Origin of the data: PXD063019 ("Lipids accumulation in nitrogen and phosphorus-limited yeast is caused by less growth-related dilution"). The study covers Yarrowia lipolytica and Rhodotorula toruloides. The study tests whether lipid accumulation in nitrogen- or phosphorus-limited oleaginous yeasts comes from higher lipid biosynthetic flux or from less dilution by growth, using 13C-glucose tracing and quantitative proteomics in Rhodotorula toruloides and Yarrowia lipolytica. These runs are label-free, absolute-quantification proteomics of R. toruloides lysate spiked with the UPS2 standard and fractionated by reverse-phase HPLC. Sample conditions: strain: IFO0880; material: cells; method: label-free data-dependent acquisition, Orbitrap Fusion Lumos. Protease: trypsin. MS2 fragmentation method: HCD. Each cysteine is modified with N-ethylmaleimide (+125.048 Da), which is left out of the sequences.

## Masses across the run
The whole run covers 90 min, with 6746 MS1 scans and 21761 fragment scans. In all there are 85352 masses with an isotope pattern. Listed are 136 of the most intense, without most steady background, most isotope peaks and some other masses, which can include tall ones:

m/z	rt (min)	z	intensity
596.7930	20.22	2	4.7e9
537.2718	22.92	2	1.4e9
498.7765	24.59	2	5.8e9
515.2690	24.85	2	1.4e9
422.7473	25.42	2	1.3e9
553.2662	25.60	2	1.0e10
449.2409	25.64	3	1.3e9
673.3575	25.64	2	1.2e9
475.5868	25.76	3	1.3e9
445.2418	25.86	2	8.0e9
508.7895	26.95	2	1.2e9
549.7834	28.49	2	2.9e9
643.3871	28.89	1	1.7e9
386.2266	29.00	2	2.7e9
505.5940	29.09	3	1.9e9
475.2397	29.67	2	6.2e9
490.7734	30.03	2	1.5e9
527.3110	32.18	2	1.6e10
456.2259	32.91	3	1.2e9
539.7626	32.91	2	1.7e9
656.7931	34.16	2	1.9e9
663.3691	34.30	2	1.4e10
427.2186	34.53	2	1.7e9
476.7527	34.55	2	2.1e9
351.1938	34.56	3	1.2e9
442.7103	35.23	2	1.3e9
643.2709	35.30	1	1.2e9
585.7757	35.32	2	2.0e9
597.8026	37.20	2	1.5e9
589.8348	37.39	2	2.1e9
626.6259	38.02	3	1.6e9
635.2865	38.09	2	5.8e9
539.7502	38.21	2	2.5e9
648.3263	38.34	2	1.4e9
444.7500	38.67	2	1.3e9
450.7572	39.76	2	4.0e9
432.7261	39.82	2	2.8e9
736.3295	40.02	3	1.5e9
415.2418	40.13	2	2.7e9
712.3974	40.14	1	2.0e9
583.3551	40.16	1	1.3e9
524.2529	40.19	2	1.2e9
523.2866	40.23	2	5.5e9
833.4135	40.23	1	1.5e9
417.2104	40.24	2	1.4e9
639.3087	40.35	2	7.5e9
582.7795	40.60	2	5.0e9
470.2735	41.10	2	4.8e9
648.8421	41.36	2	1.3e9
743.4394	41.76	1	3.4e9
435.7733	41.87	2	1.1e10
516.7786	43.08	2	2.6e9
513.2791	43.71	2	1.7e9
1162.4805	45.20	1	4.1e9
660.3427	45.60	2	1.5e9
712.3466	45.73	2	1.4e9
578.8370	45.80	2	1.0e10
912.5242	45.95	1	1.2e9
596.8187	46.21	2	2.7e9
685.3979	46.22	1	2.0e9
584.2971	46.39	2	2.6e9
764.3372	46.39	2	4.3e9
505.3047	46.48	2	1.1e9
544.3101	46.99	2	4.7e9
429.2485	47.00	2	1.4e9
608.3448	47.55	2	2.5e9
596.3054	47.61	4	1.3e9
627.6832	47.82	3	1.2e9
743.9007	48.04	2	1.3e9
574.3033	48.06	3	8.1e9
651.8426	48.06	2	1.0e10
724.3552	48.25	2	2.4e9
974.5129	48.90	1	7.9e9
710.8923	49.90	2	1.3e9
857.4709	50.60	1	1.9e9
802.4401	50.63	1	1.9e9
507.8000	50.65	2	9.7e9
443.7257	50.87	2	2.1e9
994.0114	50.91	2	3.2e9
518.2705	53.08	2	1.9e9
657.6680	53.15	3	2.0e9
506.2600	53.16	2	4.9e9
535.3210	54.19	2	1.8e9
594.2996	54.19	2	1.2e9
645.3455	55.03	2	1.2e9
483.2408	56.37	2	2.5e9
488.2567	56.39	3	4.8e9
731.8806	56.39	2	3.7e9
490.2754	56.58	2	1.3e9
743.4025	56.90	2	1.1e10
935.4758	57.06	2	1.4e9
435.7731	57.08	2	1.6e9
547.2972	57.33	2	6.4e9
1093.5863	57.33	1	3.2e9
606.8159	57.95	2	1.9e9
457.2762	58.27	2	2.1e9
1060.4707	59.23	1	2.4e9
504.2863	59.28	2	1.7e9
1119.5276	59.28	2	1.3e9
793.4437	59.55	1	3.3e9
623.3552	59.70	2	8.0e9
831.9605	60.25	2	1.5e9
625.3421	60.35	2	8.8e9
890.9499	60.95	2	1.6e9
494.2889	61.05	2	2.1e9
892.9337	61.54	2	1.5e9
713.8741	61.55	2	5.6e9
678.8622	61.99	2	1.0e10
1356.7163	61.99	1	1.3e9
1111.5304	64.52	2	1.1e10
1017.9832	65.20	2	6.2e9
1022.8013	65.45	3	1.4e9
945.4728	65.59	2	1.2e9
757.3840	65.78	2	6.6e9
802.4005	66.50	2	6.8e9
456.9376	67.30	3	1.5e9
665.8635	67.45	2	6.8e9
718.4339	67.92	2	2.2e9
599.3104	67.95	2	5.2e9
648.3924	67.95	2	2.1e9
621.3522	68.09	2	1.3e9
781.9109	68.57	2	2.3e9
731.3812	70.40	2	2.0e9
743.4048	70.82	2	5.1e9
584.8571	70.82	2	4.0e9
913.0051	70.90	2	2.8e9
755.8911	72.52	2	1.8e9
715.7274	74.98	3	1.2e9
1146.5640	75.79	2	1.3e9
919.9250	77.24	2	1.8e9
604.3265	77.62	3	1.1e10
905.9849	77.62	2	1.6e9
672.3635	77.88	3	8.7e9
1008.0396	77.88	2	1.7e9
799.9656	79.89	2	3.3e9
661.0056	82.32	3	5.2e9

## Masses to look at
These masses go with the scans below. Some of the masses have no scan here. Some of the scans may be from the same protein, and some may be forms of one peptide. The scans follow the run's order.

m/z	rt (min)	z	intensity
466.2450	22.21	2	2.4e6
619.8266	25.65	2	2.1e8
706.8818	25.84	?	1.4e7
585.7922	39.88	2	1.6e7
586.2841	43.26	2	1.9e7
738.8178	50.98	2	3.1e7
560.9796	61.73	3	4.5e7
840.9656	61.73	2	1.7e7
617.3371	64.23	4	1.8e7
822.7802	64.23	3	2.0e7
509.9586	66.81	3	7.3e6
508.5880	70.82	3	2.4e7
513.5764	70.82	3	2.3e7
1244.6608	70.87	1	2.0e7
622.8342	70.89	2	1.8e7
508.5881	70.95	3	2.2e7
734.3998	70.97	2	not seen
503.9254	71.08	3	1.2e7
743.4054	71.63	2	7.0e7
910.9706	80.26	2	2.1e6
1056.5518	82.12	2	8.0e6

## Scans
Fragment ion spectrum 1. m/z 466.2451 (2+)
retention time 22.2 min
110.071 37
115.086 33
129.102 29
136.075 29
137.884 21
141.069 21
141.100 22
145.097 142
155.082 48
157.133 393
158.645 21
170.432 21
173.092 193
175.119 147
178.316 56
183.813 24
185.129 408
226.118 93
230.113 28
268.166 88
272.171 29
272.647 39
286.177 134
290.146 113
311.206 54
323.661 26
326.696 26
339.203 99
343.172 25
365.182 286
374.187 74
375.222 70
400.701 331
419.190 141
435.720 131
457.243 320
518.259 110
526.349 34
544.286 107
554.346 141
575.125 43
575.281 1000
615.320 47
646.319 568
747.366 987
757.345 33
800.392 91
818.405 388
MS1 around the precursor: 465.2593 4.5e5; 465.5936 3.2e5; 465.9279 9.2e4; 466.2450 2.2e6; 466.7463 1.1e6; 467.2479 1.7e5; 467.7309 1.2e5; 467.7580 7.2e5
What it could be:
1) LATAGVEDR [near certain]
Source protein: 5-methyltetrahydropteroyltriglutamate--homocysteine S-methyltransferase (AAT19DRAFT_9825, A0A2T0A131)
Fragment matches: internal AT-CO (145.097), internal AT-H2O (155.082), a2 (157.133), internal AT (173.092), y1 (175.119), b2 (185.129), internal TAG (230.113), b3-H2O (268.166), b3 (286.177), y2 (290.146), y6^2 (323.661), b4-H2O (339.203), y7-H2O^2 (365.182), y7^2 (374.187), y8-H2O^2 (400.701), y3 (419.190), parent-H2O^2 (457.243), y4 (518.259), y5 (575.281), y6 (646.319), y7 (747.366), y8-H2O (800.392), y8 (818.405)

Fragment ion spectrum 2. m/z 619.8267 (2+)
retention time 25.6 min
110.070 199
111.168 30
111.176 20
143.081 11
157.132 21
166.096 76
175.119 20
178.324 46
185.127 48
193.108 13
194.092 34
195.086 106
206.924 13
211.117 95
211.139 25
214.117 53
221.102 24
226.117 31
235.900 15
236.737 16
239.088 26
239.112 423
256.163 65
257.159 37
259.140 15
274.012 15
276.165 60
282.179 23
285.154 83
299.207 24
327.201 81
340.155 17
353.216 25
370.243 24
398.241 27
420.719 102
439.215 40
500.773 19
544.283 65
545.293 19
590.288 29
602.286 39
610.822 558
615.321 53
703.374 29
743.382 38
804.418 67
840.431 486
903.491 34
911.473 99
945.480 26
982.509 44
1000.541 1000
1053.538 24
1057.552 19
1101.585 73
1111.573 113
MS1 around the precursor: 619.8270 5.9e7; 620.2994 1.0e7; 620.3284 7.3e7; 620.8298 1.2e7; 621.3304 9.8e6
What it could be:
1) HTPVTLANETR [near certain]
Source protein: 5-methyltetrahydropteroyltriglutamate--homocysteine S-methyltransferase (AAT19DRAFT_9825, A0A2T0A131)
Fragment matches: imm. H (110.070), internal LA-CO (157.132), y1 (175.119), internal LA (185.127), a2 (211.117), b2-H2O (221.102), b2 (239.112), y2-NH3 (259.140), y2 (276.165), y9^2 (500.773), y5 (590.288), parent-H2O^2 (610.822), y6 (703.374), y7 (804.418), y8 (903.491), b9-H2O (945.480), y9 (1000.541), y10 (1101.585)

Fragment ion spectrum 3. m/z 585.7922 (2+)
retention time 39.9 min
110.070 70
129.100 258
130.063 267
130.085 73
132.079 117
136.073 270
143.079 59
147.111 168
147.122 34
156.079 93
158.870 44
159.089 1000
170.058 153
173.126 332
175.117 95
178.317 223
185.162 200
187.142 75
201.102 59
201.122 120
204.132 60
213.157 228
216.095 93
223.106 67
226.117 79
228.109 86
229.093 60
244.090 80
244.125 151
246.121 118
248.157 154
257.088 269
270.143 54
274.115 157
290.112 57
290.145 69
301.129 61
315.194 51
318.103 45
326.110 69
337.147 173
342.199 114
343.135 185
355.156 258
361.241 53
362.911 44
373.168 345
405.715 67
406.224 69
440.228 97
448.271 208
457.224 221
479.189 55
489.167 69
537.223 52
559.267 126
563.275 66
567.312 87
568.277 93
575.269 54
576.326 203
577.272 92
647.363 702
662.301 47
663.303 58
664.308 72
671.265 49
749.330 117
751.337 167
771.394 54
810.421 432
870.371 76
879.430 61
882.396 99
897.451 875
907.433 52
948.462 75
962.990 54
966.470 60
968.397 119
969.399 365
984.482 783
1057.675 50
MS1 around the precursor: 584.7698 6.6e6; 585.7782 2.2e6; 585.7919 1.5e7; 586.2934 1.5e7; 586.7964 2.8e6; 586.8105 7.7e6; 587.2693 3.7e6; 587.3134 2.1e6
What it could be:
1) WSSYAQSLTK [near certain]
Source protein: 5-methyltetrahydropteroyltriglutamate--homocysteine S-methyltransferase (AAT19DRAFT_9825, A0A2T0A131)
Fragment matches: y1-H2O (129.100), y1-NH3 (130.085), imm. Y (136.073), y1 (147.111), imm. W (159.089), internal SL-CO (173.126), internal SL (201.122), internal QS (216.095), a2 (246.121), y2 (248.157), b2 (274.115), b3-H2O (343.135), y3 (361.241), y7^2 (405.715), y8-H2O^2 (440.228), y4 (448.271), y5 (576.326), parent-NH3^2 (577.272), y6 (647.363), y7 (810.421), y8 (897.451), y9-H2O (966.470), y9 (984.482)

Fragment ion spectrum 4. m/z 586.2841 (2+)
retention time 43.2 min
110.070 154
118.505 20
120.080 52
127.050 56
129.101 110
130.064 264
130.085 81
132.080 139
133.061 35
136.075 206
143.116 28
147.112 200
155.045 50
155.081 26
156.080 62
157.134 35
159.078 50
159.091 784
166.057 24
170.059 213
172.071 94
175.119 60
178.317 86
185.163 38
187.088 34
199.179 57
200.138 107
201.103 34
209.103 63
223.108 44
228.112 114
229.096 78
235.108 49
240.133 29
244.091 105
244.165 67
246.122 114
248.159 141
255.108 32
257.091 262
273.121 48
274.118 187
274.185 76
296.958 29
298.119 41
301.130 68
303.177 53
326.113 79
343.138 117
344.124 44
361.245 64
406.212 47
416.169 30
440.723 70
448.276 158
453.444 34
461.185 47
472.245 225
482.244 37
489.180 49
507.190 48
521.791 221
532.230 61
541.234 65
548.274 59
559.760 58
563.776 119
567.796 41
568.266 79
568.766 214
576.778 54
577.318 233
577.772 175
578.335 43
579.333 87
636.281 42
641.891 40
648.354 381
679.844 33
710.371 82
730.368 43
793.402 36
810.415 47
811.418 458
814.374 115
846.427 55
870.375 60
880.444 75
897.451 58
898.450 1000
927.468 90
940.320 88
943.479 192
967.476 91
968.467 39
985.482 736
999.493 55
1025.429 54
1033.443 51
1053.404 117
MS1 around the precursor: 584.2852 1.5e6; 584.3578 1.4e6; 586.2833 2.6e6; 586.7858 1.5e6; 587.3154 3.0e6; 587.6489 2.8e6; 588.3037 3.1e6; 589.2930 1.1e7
Relative to scan 3, this peptide measures about 0.98 Da heavier. Recurring here: that scan's b2, y1, y2, y3 and y4. Shifted by that mass, divided by the ion's charge: that scan's y5 to 577.318, y6 to 648.354, y7 to 811.418, y7^2 to 406.212, y8 to 898.450.
What it could be:
1) WSSYAQ[Deamidated]SLTK [near certain]
Source protein: 5-methyltetrahydropteroyltriglutamate--homocysteine S-methyltransferase (AAT19DRAFT_9825, A0A2T0A131)
Fragment matches: y1-H2O (129.101), y1-NH3 (130.085), imm. Y (136.075), y1 (147.112), imm. W (159.091), internal YA (235.108), a2 (246.122), y2 (248.159), b2 (274.118), b3-H2O (343.138), y3 (361.245), y7^2 (406.212), y8-H2O^2 (440.723), y4 (448.276), y5 (577.318), parent-NH3^2 (577.772), y6 (648.354), y7-H2O (793.402), y7 (811.418), y8-H2O (880.444), y8 (898.450), y9-H2O (967.476), y9 (985.482)

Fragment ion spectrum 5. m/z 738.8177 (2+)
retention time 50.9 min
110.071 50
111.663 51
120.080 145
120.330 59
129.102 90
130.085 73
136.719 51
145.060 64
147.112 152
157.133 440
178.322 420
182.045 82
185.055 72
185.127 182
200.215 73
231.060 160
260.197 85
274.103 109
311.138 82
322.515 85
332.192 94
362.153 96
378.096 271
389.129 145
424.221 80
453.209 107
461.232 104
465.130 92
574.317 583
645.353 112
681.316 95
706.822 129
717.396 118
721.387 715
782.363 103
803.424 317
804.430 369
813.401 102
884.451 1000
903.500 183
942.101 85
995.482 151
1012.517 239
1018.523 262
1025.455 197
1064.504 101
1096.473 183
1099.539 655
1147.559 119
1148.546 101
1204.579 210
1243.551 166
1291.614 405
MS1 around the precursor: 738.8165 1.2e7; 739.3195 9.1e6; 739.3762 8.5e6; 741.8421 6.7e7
What it could be:
1) N[Deamidated]DM[Oxidation]SQYFGEQLK [near certain]
Source protein: 5-methyltetrahydropteroyltriglutamate--homocysteine S-methyltransferase (AAT19DRAFT_9825, A0A2T0A131)
Fragment matches: imm. F (120.080), y1-H2O (129.102), y1-NH3 (130.085), y1 (147.112), b2 (231.060), y2 (260.197), internal YF (311.138), b3 (378.096), b4 (465.130), y5 (574.317), y11^2 (681.316), parent-CH4SO^2 (706.822), y6 (721.387), y7 (884.451), y8-NH3 (995.482), y8 (1012.517), y9 (1099.539)

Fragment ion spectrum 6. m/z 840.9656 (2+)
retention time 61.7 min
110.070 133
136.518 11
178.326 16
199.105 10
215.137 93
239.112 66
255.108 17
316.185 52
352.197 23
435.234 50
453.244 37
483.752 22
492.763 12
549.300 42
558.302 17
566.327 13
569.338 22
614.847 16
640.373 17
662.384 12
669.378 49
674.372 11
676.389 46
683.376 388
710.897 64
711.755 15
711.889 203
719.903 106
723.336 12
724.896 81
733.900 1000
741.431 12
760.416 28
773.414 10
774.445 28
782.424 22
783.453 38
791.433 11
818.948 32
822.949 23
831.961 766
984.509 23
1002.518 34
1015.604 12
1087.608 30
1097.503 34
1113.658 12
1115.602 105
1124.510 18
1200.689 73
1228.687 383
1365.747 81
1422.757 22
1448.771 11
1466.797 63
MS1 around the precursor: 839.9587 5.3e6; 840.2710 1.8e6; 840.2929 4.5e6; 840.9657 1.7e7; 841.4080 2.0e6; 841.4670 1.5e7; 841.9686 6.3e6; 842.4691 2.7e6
What it could be:
1) DRVVVATSSSLLHTPV [near certain]
Source protein: 5-methyltetrahydropteroyltriglutamate--homocysteine S-methyltransferase (AAT19DRAFT_9825, A0A2T0A131)
Fragment matches: imm. H (110.070), internal TP (199.105), y2 (215.137), internal HT (239.112), b2-NH3 (255.108), y3 (316.185), internal LHT (352.197), y4-H2O (435.234), y4 (453.244), b10-H2O^2 (492.763), b11-H2O^2 (549.300), b11^2 (558.302), y5 (566.327), b5 (569.338), b12^2 (614.847), b6 (640.373), b13-H2O^2 (674.372), b13^2 (683.376), b14-H2O^2 (724.896), b14^2 (733.900), b7 (741.431), b15-H2O^2 (773.414), y15-H2O^2 (774.445), b15^2 (782.424), y15^2 (783.453), parent-H2O^2 (831.961), b10-H2O (984.509), b10 (1002.518), a11 (1087.608), b11 (1115.602), a12 (1200.689), b12 (1228.687), b13 (1365.747), b14-H2O (1448.771), b14 (1466.797)

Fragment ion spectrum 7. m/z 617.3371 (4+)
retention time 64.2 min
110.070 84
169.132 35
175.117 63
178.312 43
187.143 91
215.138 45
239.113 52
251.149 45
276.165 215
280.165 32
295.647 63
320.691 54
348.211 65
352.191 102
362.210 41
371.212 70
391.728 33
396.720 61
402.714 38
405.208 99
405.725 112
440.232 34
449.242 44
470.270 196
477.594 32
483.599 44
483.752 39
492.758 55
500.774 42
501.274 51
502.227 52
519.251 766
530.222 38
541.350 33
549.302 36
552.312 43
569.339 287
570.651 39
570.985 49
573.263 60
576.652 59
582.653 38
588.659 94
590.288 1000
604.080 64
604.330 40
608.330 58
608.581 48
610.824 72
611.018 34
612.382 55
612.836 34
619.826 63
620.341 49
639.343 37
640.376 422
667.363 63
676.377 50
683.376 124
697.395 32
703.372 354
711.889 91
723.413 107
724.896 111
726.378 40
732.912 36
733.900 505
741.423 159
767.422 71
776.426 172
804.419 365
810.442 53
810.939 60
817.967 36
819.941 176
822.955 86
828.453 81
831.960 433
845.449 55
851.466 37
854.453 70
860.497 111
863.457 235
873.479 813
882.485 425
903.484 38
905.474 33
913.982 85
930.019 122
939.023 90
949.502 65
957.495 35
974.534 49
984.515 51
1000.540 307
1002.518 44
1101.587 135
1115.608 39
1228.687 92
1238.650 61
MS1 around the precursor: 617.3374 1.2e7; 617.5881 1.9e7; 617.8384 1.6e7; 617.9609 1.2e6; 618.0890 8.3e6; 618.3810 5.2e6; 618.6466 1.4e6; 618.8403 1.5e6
Against scan 6, the neutral mass is about 785.40 Da heavier. The peaks in common include scan 6's b5, b6, b7, b10, b11, b12, b13^2 and b14^2. Shifted by that mass: that scan's y2 to 1000.540 (y9 here), y3 to 1101.587 (y10 here), y4 to 1238.650 (y11 here).
What it could be:
1) DRVVVATSSSLLHTPVTLANETR [near certain]
Source protein: 5-methyltetrahydropteroyltriglutamate--homocysteine S-methyltransferase (AAT19DRAFT_9825, A0A2T0A131)
Fragment matches: imm. H (110.070), y1 (175.117), internal TL-CO (187.143), internal TL (215.138), internal HT (239.113), internal LH (251.149), y2 (276.165), y5^2 (295.647), b6^2 (320.691), y6^2 (352.191), b7-H2O^2 (362.210), b7^2 (371.212), y7^2 (402.714), y3 (405.208), b8-H2O^2 (405.725), b9-H2O^2 (449.242), b4 (470.270), b10-H2O^2 (492.758), y9^2 (500.774), y9^2 iso1 (501.274), y4-NH3 (502.227), y4 (519.251), b11-H2O^2 (549.302), b5-NH3 (552.312), b5 (569.339), y5-NH3 (573.263), b17^3 (588.659), y5 (590.288), y11-H2O^2 (610.824), a6 (612.382), parent-H2O^4 (612.836), y11^2 (619.826), b6 (640.376), y12-H2O^2 (667.363), b13^2 (683.376), y6 (703.372), b7-H2O (723.413), b14-H2O^2 (724.896), y13^2 (732.912), b14^2 (733.900), b7 (741.423), y14-H2O^2 (767.422), y14^2 (776.426), y7 (804.419), b8-H2O (810.442), y15-H2O^2 (810.939), y15^2 (819.941), b16-H2O^2 (822.955), b8 (828.453), b16^2 (831.960), y16-H2O^2 (854.453), y16^2 (863.457), b17-H2O^2 (873.479), b17^2 (882.485), y8 (903.484), y17-NH3^2 (905.474), y17^2 (913.982), b18-H2O^2 (930.019), b18^2 (939.023), y18^2 (949.502), b10-H2O (984.515), y9 (1000.540), b10 (1002.518), y10 (1101.587), b11 (1115.608), b12 (1228.687), y11 (1238.650)

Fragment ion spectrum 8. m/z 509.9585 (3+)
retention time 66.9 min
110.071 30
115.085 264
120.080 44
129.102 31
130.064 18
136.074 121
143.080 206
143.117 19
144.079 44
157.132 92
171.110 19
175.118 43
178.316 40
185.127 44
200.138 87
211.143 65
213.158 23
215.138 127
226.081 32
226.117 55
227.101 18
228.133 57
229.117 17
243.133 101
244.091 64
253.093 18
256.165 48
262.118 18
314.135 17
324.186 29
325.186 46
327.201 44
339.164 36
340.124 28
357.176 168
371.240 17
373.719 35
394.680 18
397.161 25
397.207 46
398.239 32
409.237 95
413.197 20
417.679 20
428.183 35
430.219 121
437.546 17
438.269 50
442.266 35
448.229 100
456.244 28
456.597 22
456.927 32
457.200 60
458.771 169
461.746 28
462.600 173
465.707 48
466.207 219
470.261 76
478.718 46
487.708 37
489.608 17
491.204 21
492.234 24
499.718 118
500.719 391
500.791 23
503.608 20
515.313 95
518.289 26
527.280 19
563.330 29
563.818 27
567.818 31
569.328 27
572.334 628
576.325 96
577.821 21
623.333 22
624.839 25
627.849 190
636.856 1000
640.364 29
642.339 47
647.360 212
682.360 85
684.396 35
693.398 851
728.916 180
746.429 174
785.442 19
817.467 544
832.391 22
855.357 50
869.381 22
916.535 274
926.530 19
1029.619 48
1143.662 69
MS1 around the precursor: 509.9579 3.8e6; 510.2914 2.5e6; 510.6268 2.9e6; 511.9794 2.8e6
What it could be:
1) AALENLVAVAKW[Oxidation]AR [likely]
Source protein: 5-methyltetrahydropteroyltriglutamate--homocysteine S-methyltransferase (AAT19DRAFT_9825, A0A2T0A131), if the peptide is right
Fragment matches: a2 (115.085), b2 (143.080), internal AL-CO (157.132), y1 (175.118), internal AL (185.127), internal AK (200.138), internal LV (213.158), internal LE-CO (215.138), internal EN-H2O (226.081), internal NL (228.133), internal LE (243.133), internal EN (244.091), b3 (256.165), y5^2 (324.186), internal NLV (327.201), internal LEN-H2O (339.164), internal LEN (357.176), y6^2 (373.719), internal NLVA (398.239), y7^2 (409.237), y3-H2O (430.219), y3 (448.229), internal ENLV (456.244), y8^2 (458.771), y12^3 (462.600), internal LENL (470.261), y9^2 (515.313), y10-NH3^2 (563.818), y10^2 (572.334), y4 (576.325), y11-H2O^2 (627.849), y11^2 (636.856), y5 (647.360), y12-H2O^2 (684.396), y12^2 (693.398), y13^2 (728.916), y6 (746.429), y7 (817.467), y8 (916.535), y9 (1029.619), y10 (1143.662)

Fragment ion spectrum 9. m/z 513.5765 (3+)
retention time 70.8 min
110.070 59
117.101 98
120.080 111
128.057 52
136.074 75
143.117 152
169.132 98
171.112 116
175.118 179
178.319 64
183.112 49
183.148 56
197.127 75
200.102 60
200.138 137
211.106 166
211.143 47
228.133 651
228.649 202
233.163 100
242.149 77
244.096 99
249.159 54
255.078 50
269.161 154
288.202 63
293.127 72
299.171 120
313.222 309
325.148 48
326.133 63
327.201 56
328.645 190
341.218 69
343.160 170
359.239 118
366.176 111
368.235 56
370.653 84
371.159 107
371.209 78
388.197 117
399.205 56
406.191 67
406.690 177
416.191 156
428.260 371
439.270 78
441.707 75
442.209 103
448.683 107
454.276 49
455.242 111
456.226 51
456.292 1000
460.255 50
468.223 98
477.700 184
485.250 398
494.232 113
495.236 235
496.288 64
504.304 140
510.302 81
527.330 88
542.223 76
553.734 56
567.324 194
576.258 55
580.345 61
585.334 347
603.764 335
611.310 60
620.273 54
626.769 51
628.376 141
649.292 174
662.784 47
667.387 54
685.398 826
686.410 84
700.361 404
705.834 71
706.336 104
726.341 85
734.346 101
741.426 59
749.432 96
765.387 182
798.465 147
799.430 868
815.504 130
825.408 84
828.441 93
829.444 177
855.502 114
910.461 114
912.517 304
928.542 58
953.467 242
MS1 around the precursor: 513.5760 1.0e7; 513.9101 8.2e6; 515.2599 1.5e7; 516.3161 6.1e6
What it could be: not identified

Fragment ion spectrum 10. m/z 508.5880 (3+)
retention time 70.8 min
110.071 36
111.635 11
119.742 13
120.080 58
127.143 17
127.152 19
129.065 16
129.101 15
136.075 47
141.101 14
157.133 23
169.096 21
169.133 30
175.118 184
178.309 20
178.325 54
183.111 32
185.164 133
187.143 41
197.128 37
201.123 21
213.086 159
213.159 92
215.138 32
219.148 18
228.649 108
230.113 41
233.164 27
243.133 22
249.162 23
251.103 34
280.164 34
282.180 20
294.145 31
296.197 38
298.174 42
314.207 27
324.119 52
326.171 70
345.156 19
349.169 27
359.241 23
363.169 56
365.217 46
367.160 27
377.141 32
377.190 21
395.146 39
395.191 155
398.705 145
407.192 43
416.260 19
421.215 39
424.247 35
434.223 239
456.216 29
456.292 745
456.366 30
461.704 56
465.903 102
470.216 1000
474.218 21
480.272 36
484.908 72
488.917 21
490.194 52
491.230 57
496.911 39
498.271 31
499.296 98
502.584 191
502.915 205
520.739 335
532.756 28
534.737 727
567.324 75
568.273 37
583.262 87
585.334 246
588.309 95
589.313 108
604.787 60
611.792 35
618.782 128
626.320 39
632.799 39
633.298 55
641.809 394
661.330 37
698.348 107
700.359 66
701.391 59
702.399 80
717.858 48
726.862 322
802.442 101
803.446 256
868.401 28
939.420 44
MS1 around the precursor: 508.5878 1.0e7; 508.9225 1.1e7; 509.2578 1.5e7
What it could be:
1) AGIFAVQVDEPAIR plus a calcium ion in place of two protons (+37.947 Da), site not determined [very likely]
Source protein: 5-methyltetrahydropteroyltriglutamate--homocysteine S-methyltransferase (AAT19DRAFT_9825, A0A2T0A131)
Fragment matches: imm. F (120.080), b2 (129.065), y1 (175.118), y4^2 (228.649), internal PAI (282.180), y3 (359.241), y4 (456.292), y12^3 (465.903), y8-H2O^2 (474.218), y13^3 (484.908), parent-H2O^3 (502.584), parent-NH3^3 (502.915), y9^2 (532.756), y5-H2O (567.324), y10^2 (568.273), y5 (585.334), y11-H2O^2 (632.799), y11-NH3^2 (633.298), y11^2 (641.809), y12^2 (698.348), y13-H2O^2 (717.858), y13^2 (726.862), b9 (939.420)

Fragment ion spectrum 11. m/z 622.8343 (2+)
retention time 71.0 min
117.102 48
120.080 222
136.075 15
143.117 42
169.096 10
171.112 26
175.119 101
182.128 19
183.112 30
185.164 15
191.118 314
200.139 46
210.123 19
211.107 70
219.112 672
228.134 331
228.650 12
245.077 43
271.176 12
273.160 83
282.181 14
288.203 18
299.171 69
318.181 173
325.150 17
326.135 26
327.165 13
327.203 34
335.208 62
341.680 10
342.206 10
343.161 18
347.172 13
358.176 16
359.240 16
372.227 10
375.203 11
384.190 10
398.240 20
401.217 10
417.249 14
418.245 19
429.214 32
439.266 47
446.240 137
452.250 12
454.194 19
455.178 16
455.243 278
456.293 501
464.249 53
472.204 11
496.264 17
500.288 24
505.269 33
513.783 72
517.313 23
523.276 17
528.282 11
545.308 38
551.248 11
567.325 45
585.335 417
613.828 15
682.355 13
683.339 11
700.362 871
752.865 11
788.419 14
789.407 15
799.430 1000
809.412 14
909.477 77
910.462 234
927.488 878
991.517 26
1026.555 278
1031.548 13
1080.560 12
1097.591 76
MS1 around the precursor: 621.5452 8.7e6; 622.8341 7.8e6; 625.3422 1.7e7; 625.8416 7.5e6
Compared with scan 10, the neutral mass is about 279.09 Da lighter. The peaks in common include that scan's y1, y3, y4 and y5.
What it could be:
1) FAVQVDEPAIR [near certain]
Source protein: 5-methyltetrahydropteroyltriglutamate--homocysteine S-methyltransferase (AAT19DRAFT_9825, A0A2T0A131)
Fragment matches: imm. F (120.080), internal AV-CO (143.117), internal PA (169.096), internal AV (171.112), y1 (175.119), a2 (191.118), internal VQ-CO (200.139), b2 (219.112), internal VQ (228.134), internal DE (245.077), y2-NH3 (271.176), internal PAI (282.181), y2 (288.203), internal AVQ (299.171), b3 (318.181), internal VQV (327.203), y6-H2O^2 (341.680), internal QVD (343.161), y3 (359.240), internal AVQV (398.240), a4 (418.245), b4-NH3 (429.214), y4-NH3 (439.266), b4 (446.240), y8-H2O^2 (455.243), y4 (456.293), y8^2 (464.249), internal QVDE (472.204), y9-NH3^2 (505.269), y9^2 (513.783), a5 (517.313), b5-NH3 (528.282), b5 (545.308), y5-H2O (567.325), y5 (585.335), parent-H2O^2 (613.828), y6-H2O (682.355), y6-NH3 (683.339), y6 (700.362), y7 (799.430), y8-H2O (909.477), y8-NH3 (910.462), y8 (927.488), y9 (1026.555), y10-NH3 (1080.560), y10 (1097.591)

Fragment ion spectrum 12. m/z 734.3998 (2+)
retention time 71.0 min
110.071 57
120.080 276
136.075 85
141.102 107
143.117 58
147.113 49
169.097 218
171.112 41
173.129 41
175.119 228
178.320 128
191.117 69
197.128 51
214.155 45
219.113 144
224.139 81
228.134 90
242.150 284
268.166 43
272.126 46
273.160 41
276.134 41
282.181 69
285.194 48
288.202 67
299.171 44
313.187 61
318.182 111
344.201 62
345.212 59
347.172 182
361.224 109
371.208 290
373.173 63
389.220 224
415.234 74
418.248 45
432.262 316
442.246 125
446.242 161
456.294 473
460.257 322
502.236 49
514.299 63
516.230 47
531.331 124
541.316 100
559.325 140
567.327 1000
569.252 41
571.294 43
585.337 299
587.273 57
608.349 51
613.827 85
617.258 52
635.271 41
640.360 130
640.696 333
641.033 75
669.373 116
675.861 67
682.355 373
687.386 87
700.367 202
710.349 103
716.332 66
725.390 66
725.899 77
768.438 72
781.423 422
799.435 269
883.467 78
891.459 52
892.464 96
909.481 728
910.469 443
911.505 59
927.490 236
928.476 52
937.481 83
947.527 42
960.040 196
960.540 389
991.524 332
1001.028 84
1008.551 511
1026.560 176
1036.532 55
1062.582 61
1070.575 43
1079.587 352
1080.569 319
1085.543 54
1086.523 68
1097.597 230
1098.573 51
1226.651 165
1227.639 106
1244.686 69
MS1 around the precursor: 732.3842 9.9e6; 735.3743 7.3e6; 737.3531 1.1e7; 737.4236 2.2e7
Against scan 10, the neutral mass is about 55.96 Da lighter. The peaks in common include that scan's y1, y4 and y5. Moved by the same mass, divided by the ion's charge: that scan's b9 to 883.467, y11^2 to 613.827.
What it could be:
1) AGIFAVQVD[Dehydrated]EPAIR [toss-up]
2) AGIFAVQVDE[Dehydrated]PAIR [long shot]
The doubt is over which residue is modified.
Source protein: 5-methyltetrahydropteroyltriglutamate--homocysteine S-methyltransferase (AAT19DRAFT_9825, A0A2T0A131)
Fragment matches under the best match: imm. F (120.080), internal PA-CO (141.102), internal GI-CO (143.117), internal PA (169.097), internal GI (171.112), y1 (175.119), internal FA-CO (191.117), a3 (214.155), internal FA (219.113), b3-H2O (224.139), internal VQ (228.134), b3 (242.150), internal PAI (282.181), y2 (288.202), internal AVQ (299.171), internal GIF (318.182), a4 (361.224), b4-H2O (371.208), b4 (389.220), a5 (432.262), b5-H2O (442.246), y8-H2O^2 (446.242), y4 (456.294), b5 (460.257), a6 (531.331), b6-H2O (541.316), b6 (559.325), y5-H2O (567.327), y5 (585.337), y11^2 (613.827), b7-H2O (669.373), y6 (682.355), b7 (687.386), parent-H2O^2 (725.390), parent-NH3^2 (725.899), b8-H2O (768.438), y7 (781.423), b9 (883.467), y8-H2O (891.459), y8-NH3 (892.464), y8 (909.481), y9-NH3 (991.524), y9 (1008.551), y10 (1079.587), y11 (1226.651)

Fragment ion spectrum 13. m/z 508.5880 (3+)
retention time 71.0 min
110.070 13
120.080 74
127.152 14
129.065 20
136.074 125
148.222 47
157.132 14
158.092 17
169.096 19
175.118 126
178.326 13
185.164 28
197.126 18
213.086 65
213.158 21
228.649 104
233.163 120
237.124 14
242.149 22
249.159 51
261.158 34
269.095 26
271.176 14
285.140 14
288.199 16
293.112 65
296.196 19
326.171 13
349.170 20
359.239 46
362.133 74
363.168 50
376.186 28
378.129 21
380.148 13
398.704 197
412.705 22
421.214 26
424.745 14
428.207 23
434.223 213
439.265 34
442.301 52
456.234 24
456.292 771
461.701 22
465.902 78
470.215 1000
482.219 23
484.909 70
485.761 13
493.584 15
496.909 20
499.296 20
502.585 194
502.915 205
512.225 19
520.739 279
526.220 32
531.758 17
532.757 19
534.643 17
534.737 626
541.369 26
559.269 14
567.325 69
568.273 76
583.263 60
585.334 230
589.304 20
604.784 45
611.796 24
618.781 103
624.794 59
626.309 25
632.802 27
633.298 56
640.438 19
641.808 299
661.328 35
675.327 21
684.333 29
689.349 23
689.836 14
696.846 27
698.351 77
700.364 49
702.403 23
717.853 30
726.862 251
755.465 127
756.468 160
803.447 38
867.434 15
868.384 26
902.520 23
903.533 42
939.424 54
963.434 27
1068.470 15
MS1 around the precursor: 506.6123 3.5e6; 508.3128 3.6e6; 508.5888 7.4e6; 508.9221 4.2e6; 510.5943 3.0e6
The same precursor as scan 10 and at about the same time. Shared peaks include that scan's y5, y9^2, y10^2, y11^2, y12^2, y12^3, y13^2 and y13^3.
What it could be:
1) AGIFAVQVDEPAIR + a calcium ion in place of two protons (+37.947 Da) (site open) [very likely]
Source protein: 5-methyltetrahydropteroyltriglutamate--homocysteine S-methyltransferase (AAT19DRAFT_9825, A0A2T0A131)
Fragment matches: imm. F (120.080), b2 (129.065), y1-NH3 (158.092), y1 (175.118), y4^2 (228.649), b3 (242.149), y2-NH3 (271.176), y2 (288.199), y3 (359.239), y11^3 (428.207), y4-NH3 (439.265), y4 (456.292), y12^3 (465.902), y13^3 (484.909), parent-H2O^3 (502.585), parent-NH3^3 (502.915), y9^2 (532.757), y10-H2O^2 (559.269), y5-H2O (567.325), y10^2 (568.273), y5 (585.334), y11-H2O^2 (632.802), y11-NH3^2 (633.298), y11^2 (641.808), y12-H2O^2 (689.349), y12-NH3^2 (689.836), y12^2 (698.351), y13-H2O^2 (717.853), y13^2 (726.862), b9 (939.424), b10 (1068.470)

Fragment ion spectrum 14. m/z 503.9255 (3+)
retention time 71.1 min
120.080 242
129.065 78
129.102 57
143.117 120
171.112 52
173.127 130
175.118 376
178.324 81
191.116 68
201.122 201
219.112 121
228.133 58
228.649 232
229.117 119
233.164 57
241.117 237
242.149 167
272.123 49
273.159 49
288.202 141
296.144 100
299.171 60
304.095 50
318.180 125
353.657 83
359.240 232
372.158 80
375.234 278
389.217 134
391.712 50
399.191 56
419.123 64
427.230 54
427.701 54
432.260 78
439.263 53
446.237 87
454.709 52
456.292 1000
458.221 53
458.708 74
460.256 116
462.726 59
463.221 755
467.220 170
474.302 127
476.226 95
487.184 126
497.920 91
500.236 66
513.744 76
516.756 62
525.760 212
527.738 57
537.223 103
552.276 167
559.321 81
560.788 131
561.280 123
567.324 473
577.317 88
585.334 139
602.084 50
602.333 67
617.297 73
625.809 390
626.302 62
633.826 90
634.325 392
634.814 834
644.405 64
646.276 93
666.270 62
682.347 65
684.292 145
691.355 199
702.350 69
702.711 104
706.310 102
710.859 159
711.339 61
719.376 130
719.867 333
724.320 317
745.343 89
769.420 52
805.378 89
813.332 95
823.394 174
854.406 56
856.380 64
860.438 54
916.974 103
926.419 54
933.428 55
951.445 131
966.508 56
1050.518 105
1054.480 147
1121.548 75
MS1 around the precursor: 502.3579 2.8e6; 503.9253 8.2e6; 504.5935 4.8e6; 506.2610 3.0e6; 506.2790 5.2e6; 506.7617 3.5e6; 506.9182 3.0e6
Against scan 10, the neutral mass is about 13.99 Da lighter. Shared peaks include scan 10's b2, y1, y3, y4, y4^2 and y5. Moved by the same mass, divided by the ion's charge: scan 10's y9^2 to 525.760, y10^2 to 561.280, y11^2 to 634.814, y12^2 to 691.355, y13^2 to 719.867.
What it could be:
1) AGIFAVQVDEPAIR plus an aluminium ion in place of three protons (+23.958 Da), site not determined [very likely]
Source protein: 5-methyltetrahydropteroyltriglutamate--homocysteine S-methyltransferase (AAT19DRAFT_9825, A0A2T0A131)
Fragment matches: imm. F (120.080), b2 (129.065), internal GI-CO (143.117), internal GI (171.112), y1 (175.118), internal FA-CO (191.116), internal FA (219.112), internal VQ (228.133), y4^2 (228.649), b3 (242.149), y2 (288.202), internal AVQ (299.171), internal GIF (318.180), y6-H2O^2 (353.657), y3 (359.240), b4 (389.217), a5 (432.260), y4-NH3 (439.263), internal FAVQ (446.237), y4 (456.292), b5 (460.256), y8-H2O^2 (467.220), y8^2 (476.226), parent-H2O^3 (497.920), y9-H2O^2 (516.756), y9^2 (525.760), y10-H2O^2 (552.276), b6 (559.321), y10^2 (561.280), y5-H2O (567.324), y5 (585.334), y11-H2O^2 (625.809), y11-NH3^2 (626.302), y11^2 (634.814), y12-H2O^2 (682.347), y12^2 (691.355), y6-H2O (706.310), y13-H2O^2 (710.859), y13^2 (719.867), y6 (724.320), b8-NH3 (769.420), y7-H2O (805.378), y7 (823.394), y8-H2O (933.428), y8 (951.445), y9 (1050.518), b10 (1054.480), y10 (1121.548)

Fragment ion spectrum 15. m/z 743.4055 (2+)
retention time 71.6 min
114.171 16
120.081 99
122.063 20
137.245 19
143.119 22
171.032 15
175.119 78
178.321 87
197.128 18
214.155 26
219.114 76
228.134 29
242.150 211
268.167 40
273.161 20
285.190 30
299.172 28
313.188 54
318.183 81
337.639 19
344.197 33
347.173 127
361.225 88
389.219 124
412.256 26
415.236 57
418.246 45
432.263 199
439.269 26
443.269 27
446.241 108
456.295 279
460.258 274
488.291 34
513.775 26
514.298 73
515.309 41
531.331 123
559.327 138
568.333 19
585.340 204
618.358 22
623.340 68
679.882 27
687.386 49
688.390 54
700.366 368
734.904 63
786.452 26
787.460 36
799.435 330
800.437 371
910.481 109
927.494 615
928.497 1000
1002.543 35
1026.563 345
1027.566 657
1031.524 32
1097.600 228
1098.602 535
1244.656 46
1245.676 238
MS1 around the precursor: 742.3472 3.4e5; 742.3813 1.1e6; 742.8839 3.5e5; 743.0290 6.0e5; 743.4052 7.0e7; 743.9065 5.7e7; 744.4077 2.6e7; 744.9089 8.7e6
Compared with scan 14, this peptide measures about 23.96 Da lighter. Shared peaks include that scan's b3, b4, b5, b6, y1, y4 and y5. Moved by the same mass: scan 14's y6 to 700.366, y7 to 799.435, y8 to 927.494, y9 to 1026.563, y10 to 1097.600.
What it could be:
1) AGIFAVQVDEPAIR [near certain]
Source protein: 5-methyltetrahydropteroyltriglutamate--homocysteine S-methyltransferase (AAT19DRAFT_9825, A0A2T0A131)
Fragment matches: imm. F (120.081), y1 (175.119), a3 (214.155), internal FA (219.114), internal VQ (228.134), b3 (242.150), internal AVQ (299.172), internal GIF (318.183), a4 (361.225), b4 (389.219), a5 (432.263), y4-NH3 (439.269), internal FAVQ (446.241), y4 (456.295), b5 (460.258), a6 (531.331), b6 (559.327), y5 (585.340), b7 (687.386), y6 (700.366), parent-NH3^2 (734.904), b8 (786.452), y7 (799.435), y8 (927.494), y9 (1026.563), y10 (1097.600)

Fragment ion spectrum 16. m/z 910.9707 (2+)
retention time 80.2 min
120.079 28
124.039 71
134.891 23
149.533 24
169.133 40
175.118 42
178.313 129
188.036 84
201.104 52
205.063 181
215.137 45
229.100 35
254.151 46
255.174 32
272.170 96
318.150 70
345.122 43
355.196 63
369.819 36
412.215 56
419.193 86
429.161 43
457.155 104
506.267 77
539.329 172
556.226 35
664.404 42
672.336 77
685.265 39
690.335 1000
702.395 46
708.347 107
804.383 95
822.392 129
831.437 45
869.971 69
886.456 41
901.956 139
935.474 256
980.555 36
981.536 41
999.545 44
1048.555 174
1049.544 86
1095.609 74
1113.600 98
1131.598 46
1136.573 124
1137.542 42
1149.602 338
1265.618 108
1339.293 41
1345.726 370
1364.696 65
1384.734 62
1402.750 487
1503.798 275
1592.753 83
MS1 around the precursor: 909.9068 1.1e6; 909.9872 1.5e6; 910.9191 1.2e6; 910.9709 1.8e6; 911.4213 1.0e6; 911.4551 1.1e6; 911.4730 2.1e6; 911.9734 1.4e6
What it could be:
1) GM[Oxidation]LTGPVTILNW[Oxidation]SFPR [very likely]
Source protein: 5-methyltetrahydropteroyltriglutamate--homocysteine S-methyltransferase (AAT19DRAFT_9825, A0A2T0A131)
Fragment matches: imm. F (120.079), y1 (175.118), b2 (205.063), internal LT (215.137), b3-CH4SO (254.151), y2 (272.170), b3 (318.150), b4-CH4SO (355.196), b5-CH4SO (412.215), b4 (419.193), y4 (506.267), b7 (672.336), y5-H2O (690.335), y5 (708.347), y6-H2O (804.383), y6 (822.392), b9 (886.456), parent-H2O^2 (901.956), y7 (935.474), b10-H2O (981.536), b10 (999.545), y8 (1048.555), b11 (1113.600), y9-H2O (1131.598), y9 (1149.602), y11 (1345.726), y12-H2O (1384.734), y12 (1402.750), y13 (1503.798)

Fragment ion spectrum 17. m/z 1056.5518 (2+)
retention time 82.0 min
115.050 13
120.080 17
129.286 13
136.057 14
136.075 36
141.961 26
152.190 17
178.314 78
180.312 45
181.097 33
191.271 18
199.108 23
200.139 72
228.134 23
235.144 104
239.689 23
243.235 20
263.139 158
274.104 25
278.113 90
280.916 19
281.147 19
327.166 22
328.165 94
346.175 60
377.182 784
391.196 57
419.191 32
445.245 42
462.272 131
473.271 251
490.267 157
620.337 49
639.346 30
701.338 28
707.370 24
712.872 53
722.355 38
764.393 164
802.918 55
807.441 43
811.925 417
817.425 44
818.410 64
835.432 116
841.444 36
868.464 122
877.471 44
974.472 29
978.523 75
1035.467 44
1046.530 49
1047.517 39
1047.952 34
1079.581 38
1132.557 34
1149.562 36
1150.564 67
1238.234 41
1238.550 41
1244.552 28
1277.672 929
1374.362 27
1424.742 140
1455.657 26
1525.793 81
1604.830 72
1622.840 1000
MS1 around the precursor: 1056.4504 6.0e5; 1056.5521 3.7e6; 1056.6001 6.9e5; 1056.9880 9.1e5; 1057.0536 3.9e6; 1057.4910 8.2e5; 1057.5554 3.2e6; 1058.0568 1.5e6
What it could be:
1) VYNLPTFPTTTIGSFPQTK [near certain]
Source protein: 5-methyltetrahydropteroyltriglutamate--homocysteine S-methyltransferase (AAT19DRAFT_9825, A0A2T0A131)
Fragment matches: imm. F (120.080), imm. Y (136.075), internal PT-H2O (181.097), internal PT (199.108), internal NL-CO (200.139), internal NL (228.134), a2 (235.144), b2 (263.139), internal YN (278.113), internal PQT (327.166), internal PTF-H2O (328.165), internal PTF (346.175), b3 (377.182), internal YNL (391.196), a4 (462.272), y4 (473.271), b4 (490.267), y5 (620.337), y12^2 (639.346), y6 (707.370), y13^2 (712.872), y7 (764.393), y15-H2O^2 (802.918), a7 (807.441), y15^2 (811.925), b7-H2O (817.425), b7-NH3 (818.410), b7 (835.432), y16^2 (868.464), y8 (877.471), y9 (978.523), y10 (1079.581), y12 (1277.672), y13 (1424.742), y14 (1525.793), y15-H2O (1604.830), y15 (1622.840)

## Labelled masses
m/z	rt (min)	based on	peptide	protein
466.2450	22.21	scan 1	LATAGVEDR	5-methyltetrahydropteroyltriglutamate--homocysteine S-methyltransferase (A0A2T0A131)
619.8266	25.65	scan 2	HTPVTLANETR	5-methyltetrahydropteroyltriglutamate--homocysteine S-methyltransferase (A0A2T0A131)
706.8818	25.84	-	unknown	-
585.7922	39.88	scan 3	WSSYAQSLTK	5-methyltetrahydropteroyltriglutamate--homocysteine S-methyltransferase (A0A2T0A131)
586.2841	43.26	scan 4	WSSYAQ[Deamidated]SLTK	5-methyltetrahydropteroyltriglutamate--homocysteine S-methyltransferase (A0A2T0A131)
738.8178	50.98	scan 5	N[Deamidated]DM[Oxidation]SQYFGEQLK	5-methyltetrahydropteroyltriglutamate--homocysteine S-methyltransferase (A0A2T0A131)
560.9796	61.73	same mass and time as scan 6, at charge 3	DRVVVATSSSLLHTPV	5-methyltetrahydropteroyltriglutamate--homocysteine S-methyltransferase (A0A2T0A131)
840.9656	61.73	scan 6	DRVVVATSSSLLHTPV	5-methyltetrahydropteroyltriglutamate--homocysteine S-methyltransferase (A0A2T0A131)
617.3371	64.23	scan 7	DRVVVATSSSLLHTPVTLANETR	5-methyltetrahydropteroyltriglutamate--homocysteine S-methyltransferase (A0A2T0A131)
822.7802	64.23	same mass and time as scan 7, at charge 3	DRVVVATSSSLLHTPVTLANETR	5-methyltetrahydropteroyltriglutamate--homocysteine S-methyltransferase (A0A2T0A131)
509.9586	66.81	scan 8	AALENLVAVAKW[Oxidation]AR (uncertain)	5-methyltetrahydropteroyltriglutamate--homocysteine S-methyltransferase (A0A2T0A131), if the peptide is right
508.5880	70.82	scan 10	AGIFAVQVDEPAIR with a calcium ion in place of two protons (+37.947 Da); the site is not settled	5-methyltetrahydropteroyltriglutamate--homocysteine S-methyltransferase (A0A2T0A131)
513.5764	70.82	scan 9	unknown	-
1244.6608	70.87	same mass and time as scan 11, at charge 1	FAVQVDEPAIR	5-methyltetrahydropteroyltriglutamate--homocysteine S-methyltransferase (A0A2T0A131)
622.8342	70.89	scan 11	FAVQVDEPAIR	5-methyltetrahydropteroyltriglutamate--homocysteine S-methyltransferase (A0A2T0A131)
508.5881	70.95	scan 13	AGIFAVQVDEPAIR plus a calcium ion in place of two protons (+37.947 Da), site not determined	5-methyltetrahydropteroyltriglutamate--homocysteine S-methyltransferase (A0A2T0A131)
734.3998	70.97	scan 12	AGIFAVQVD[Dehydrated]EPAIR (site uncertain)	5-methyltetrahydropteroyltriglutamate--homocysteine S-methyltransferase (A0A2T0A131)
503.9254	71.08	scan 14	AGIFAVQVDEPAIR with an aluminium ion in place of three protons (+23.958 Da) (unlocalised)	5-methyltetrahydropteroyltriglutamate--homocysteine S-methyltransferase (A0A2T0A131)
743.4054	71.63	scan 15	AGIFAVQVDEPAIR	5-methyltetrahydropteroyltriglutamate--homocysteine S-methyltransferase (A0A2T0A131)
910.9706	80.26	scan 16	GM[Oxidation]LTGPVTILNW[Oxidation]SFPR	5-methyltetrahydropteroyltriglutamate--homocysteine S-methyltransferase (A0A2T0A131)
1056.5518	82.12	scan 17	VYNLPTFPTTTIGSFPQTK	5-methyltetrahydropteroyltriglutamate--homocysteine S-methyltransferase (A0A2T0A131)

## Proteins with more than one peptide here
- Scans 1, 2, 3, 4, 5, 6, 7, 10, 11, 12, 13, 14, 15, 16 and 17: 10 peptides of 5-methyltetrahydropteroyltriglutamate--homocysteine S-methyltransferase (AAT19DRAFT_9825, A0A2T0A131). These scans cover residues 325-347, 431-449, 499-510, 547-556, 561-576, 602-615 and 638-646 of its 767 residues. Scan 8 may belong here too.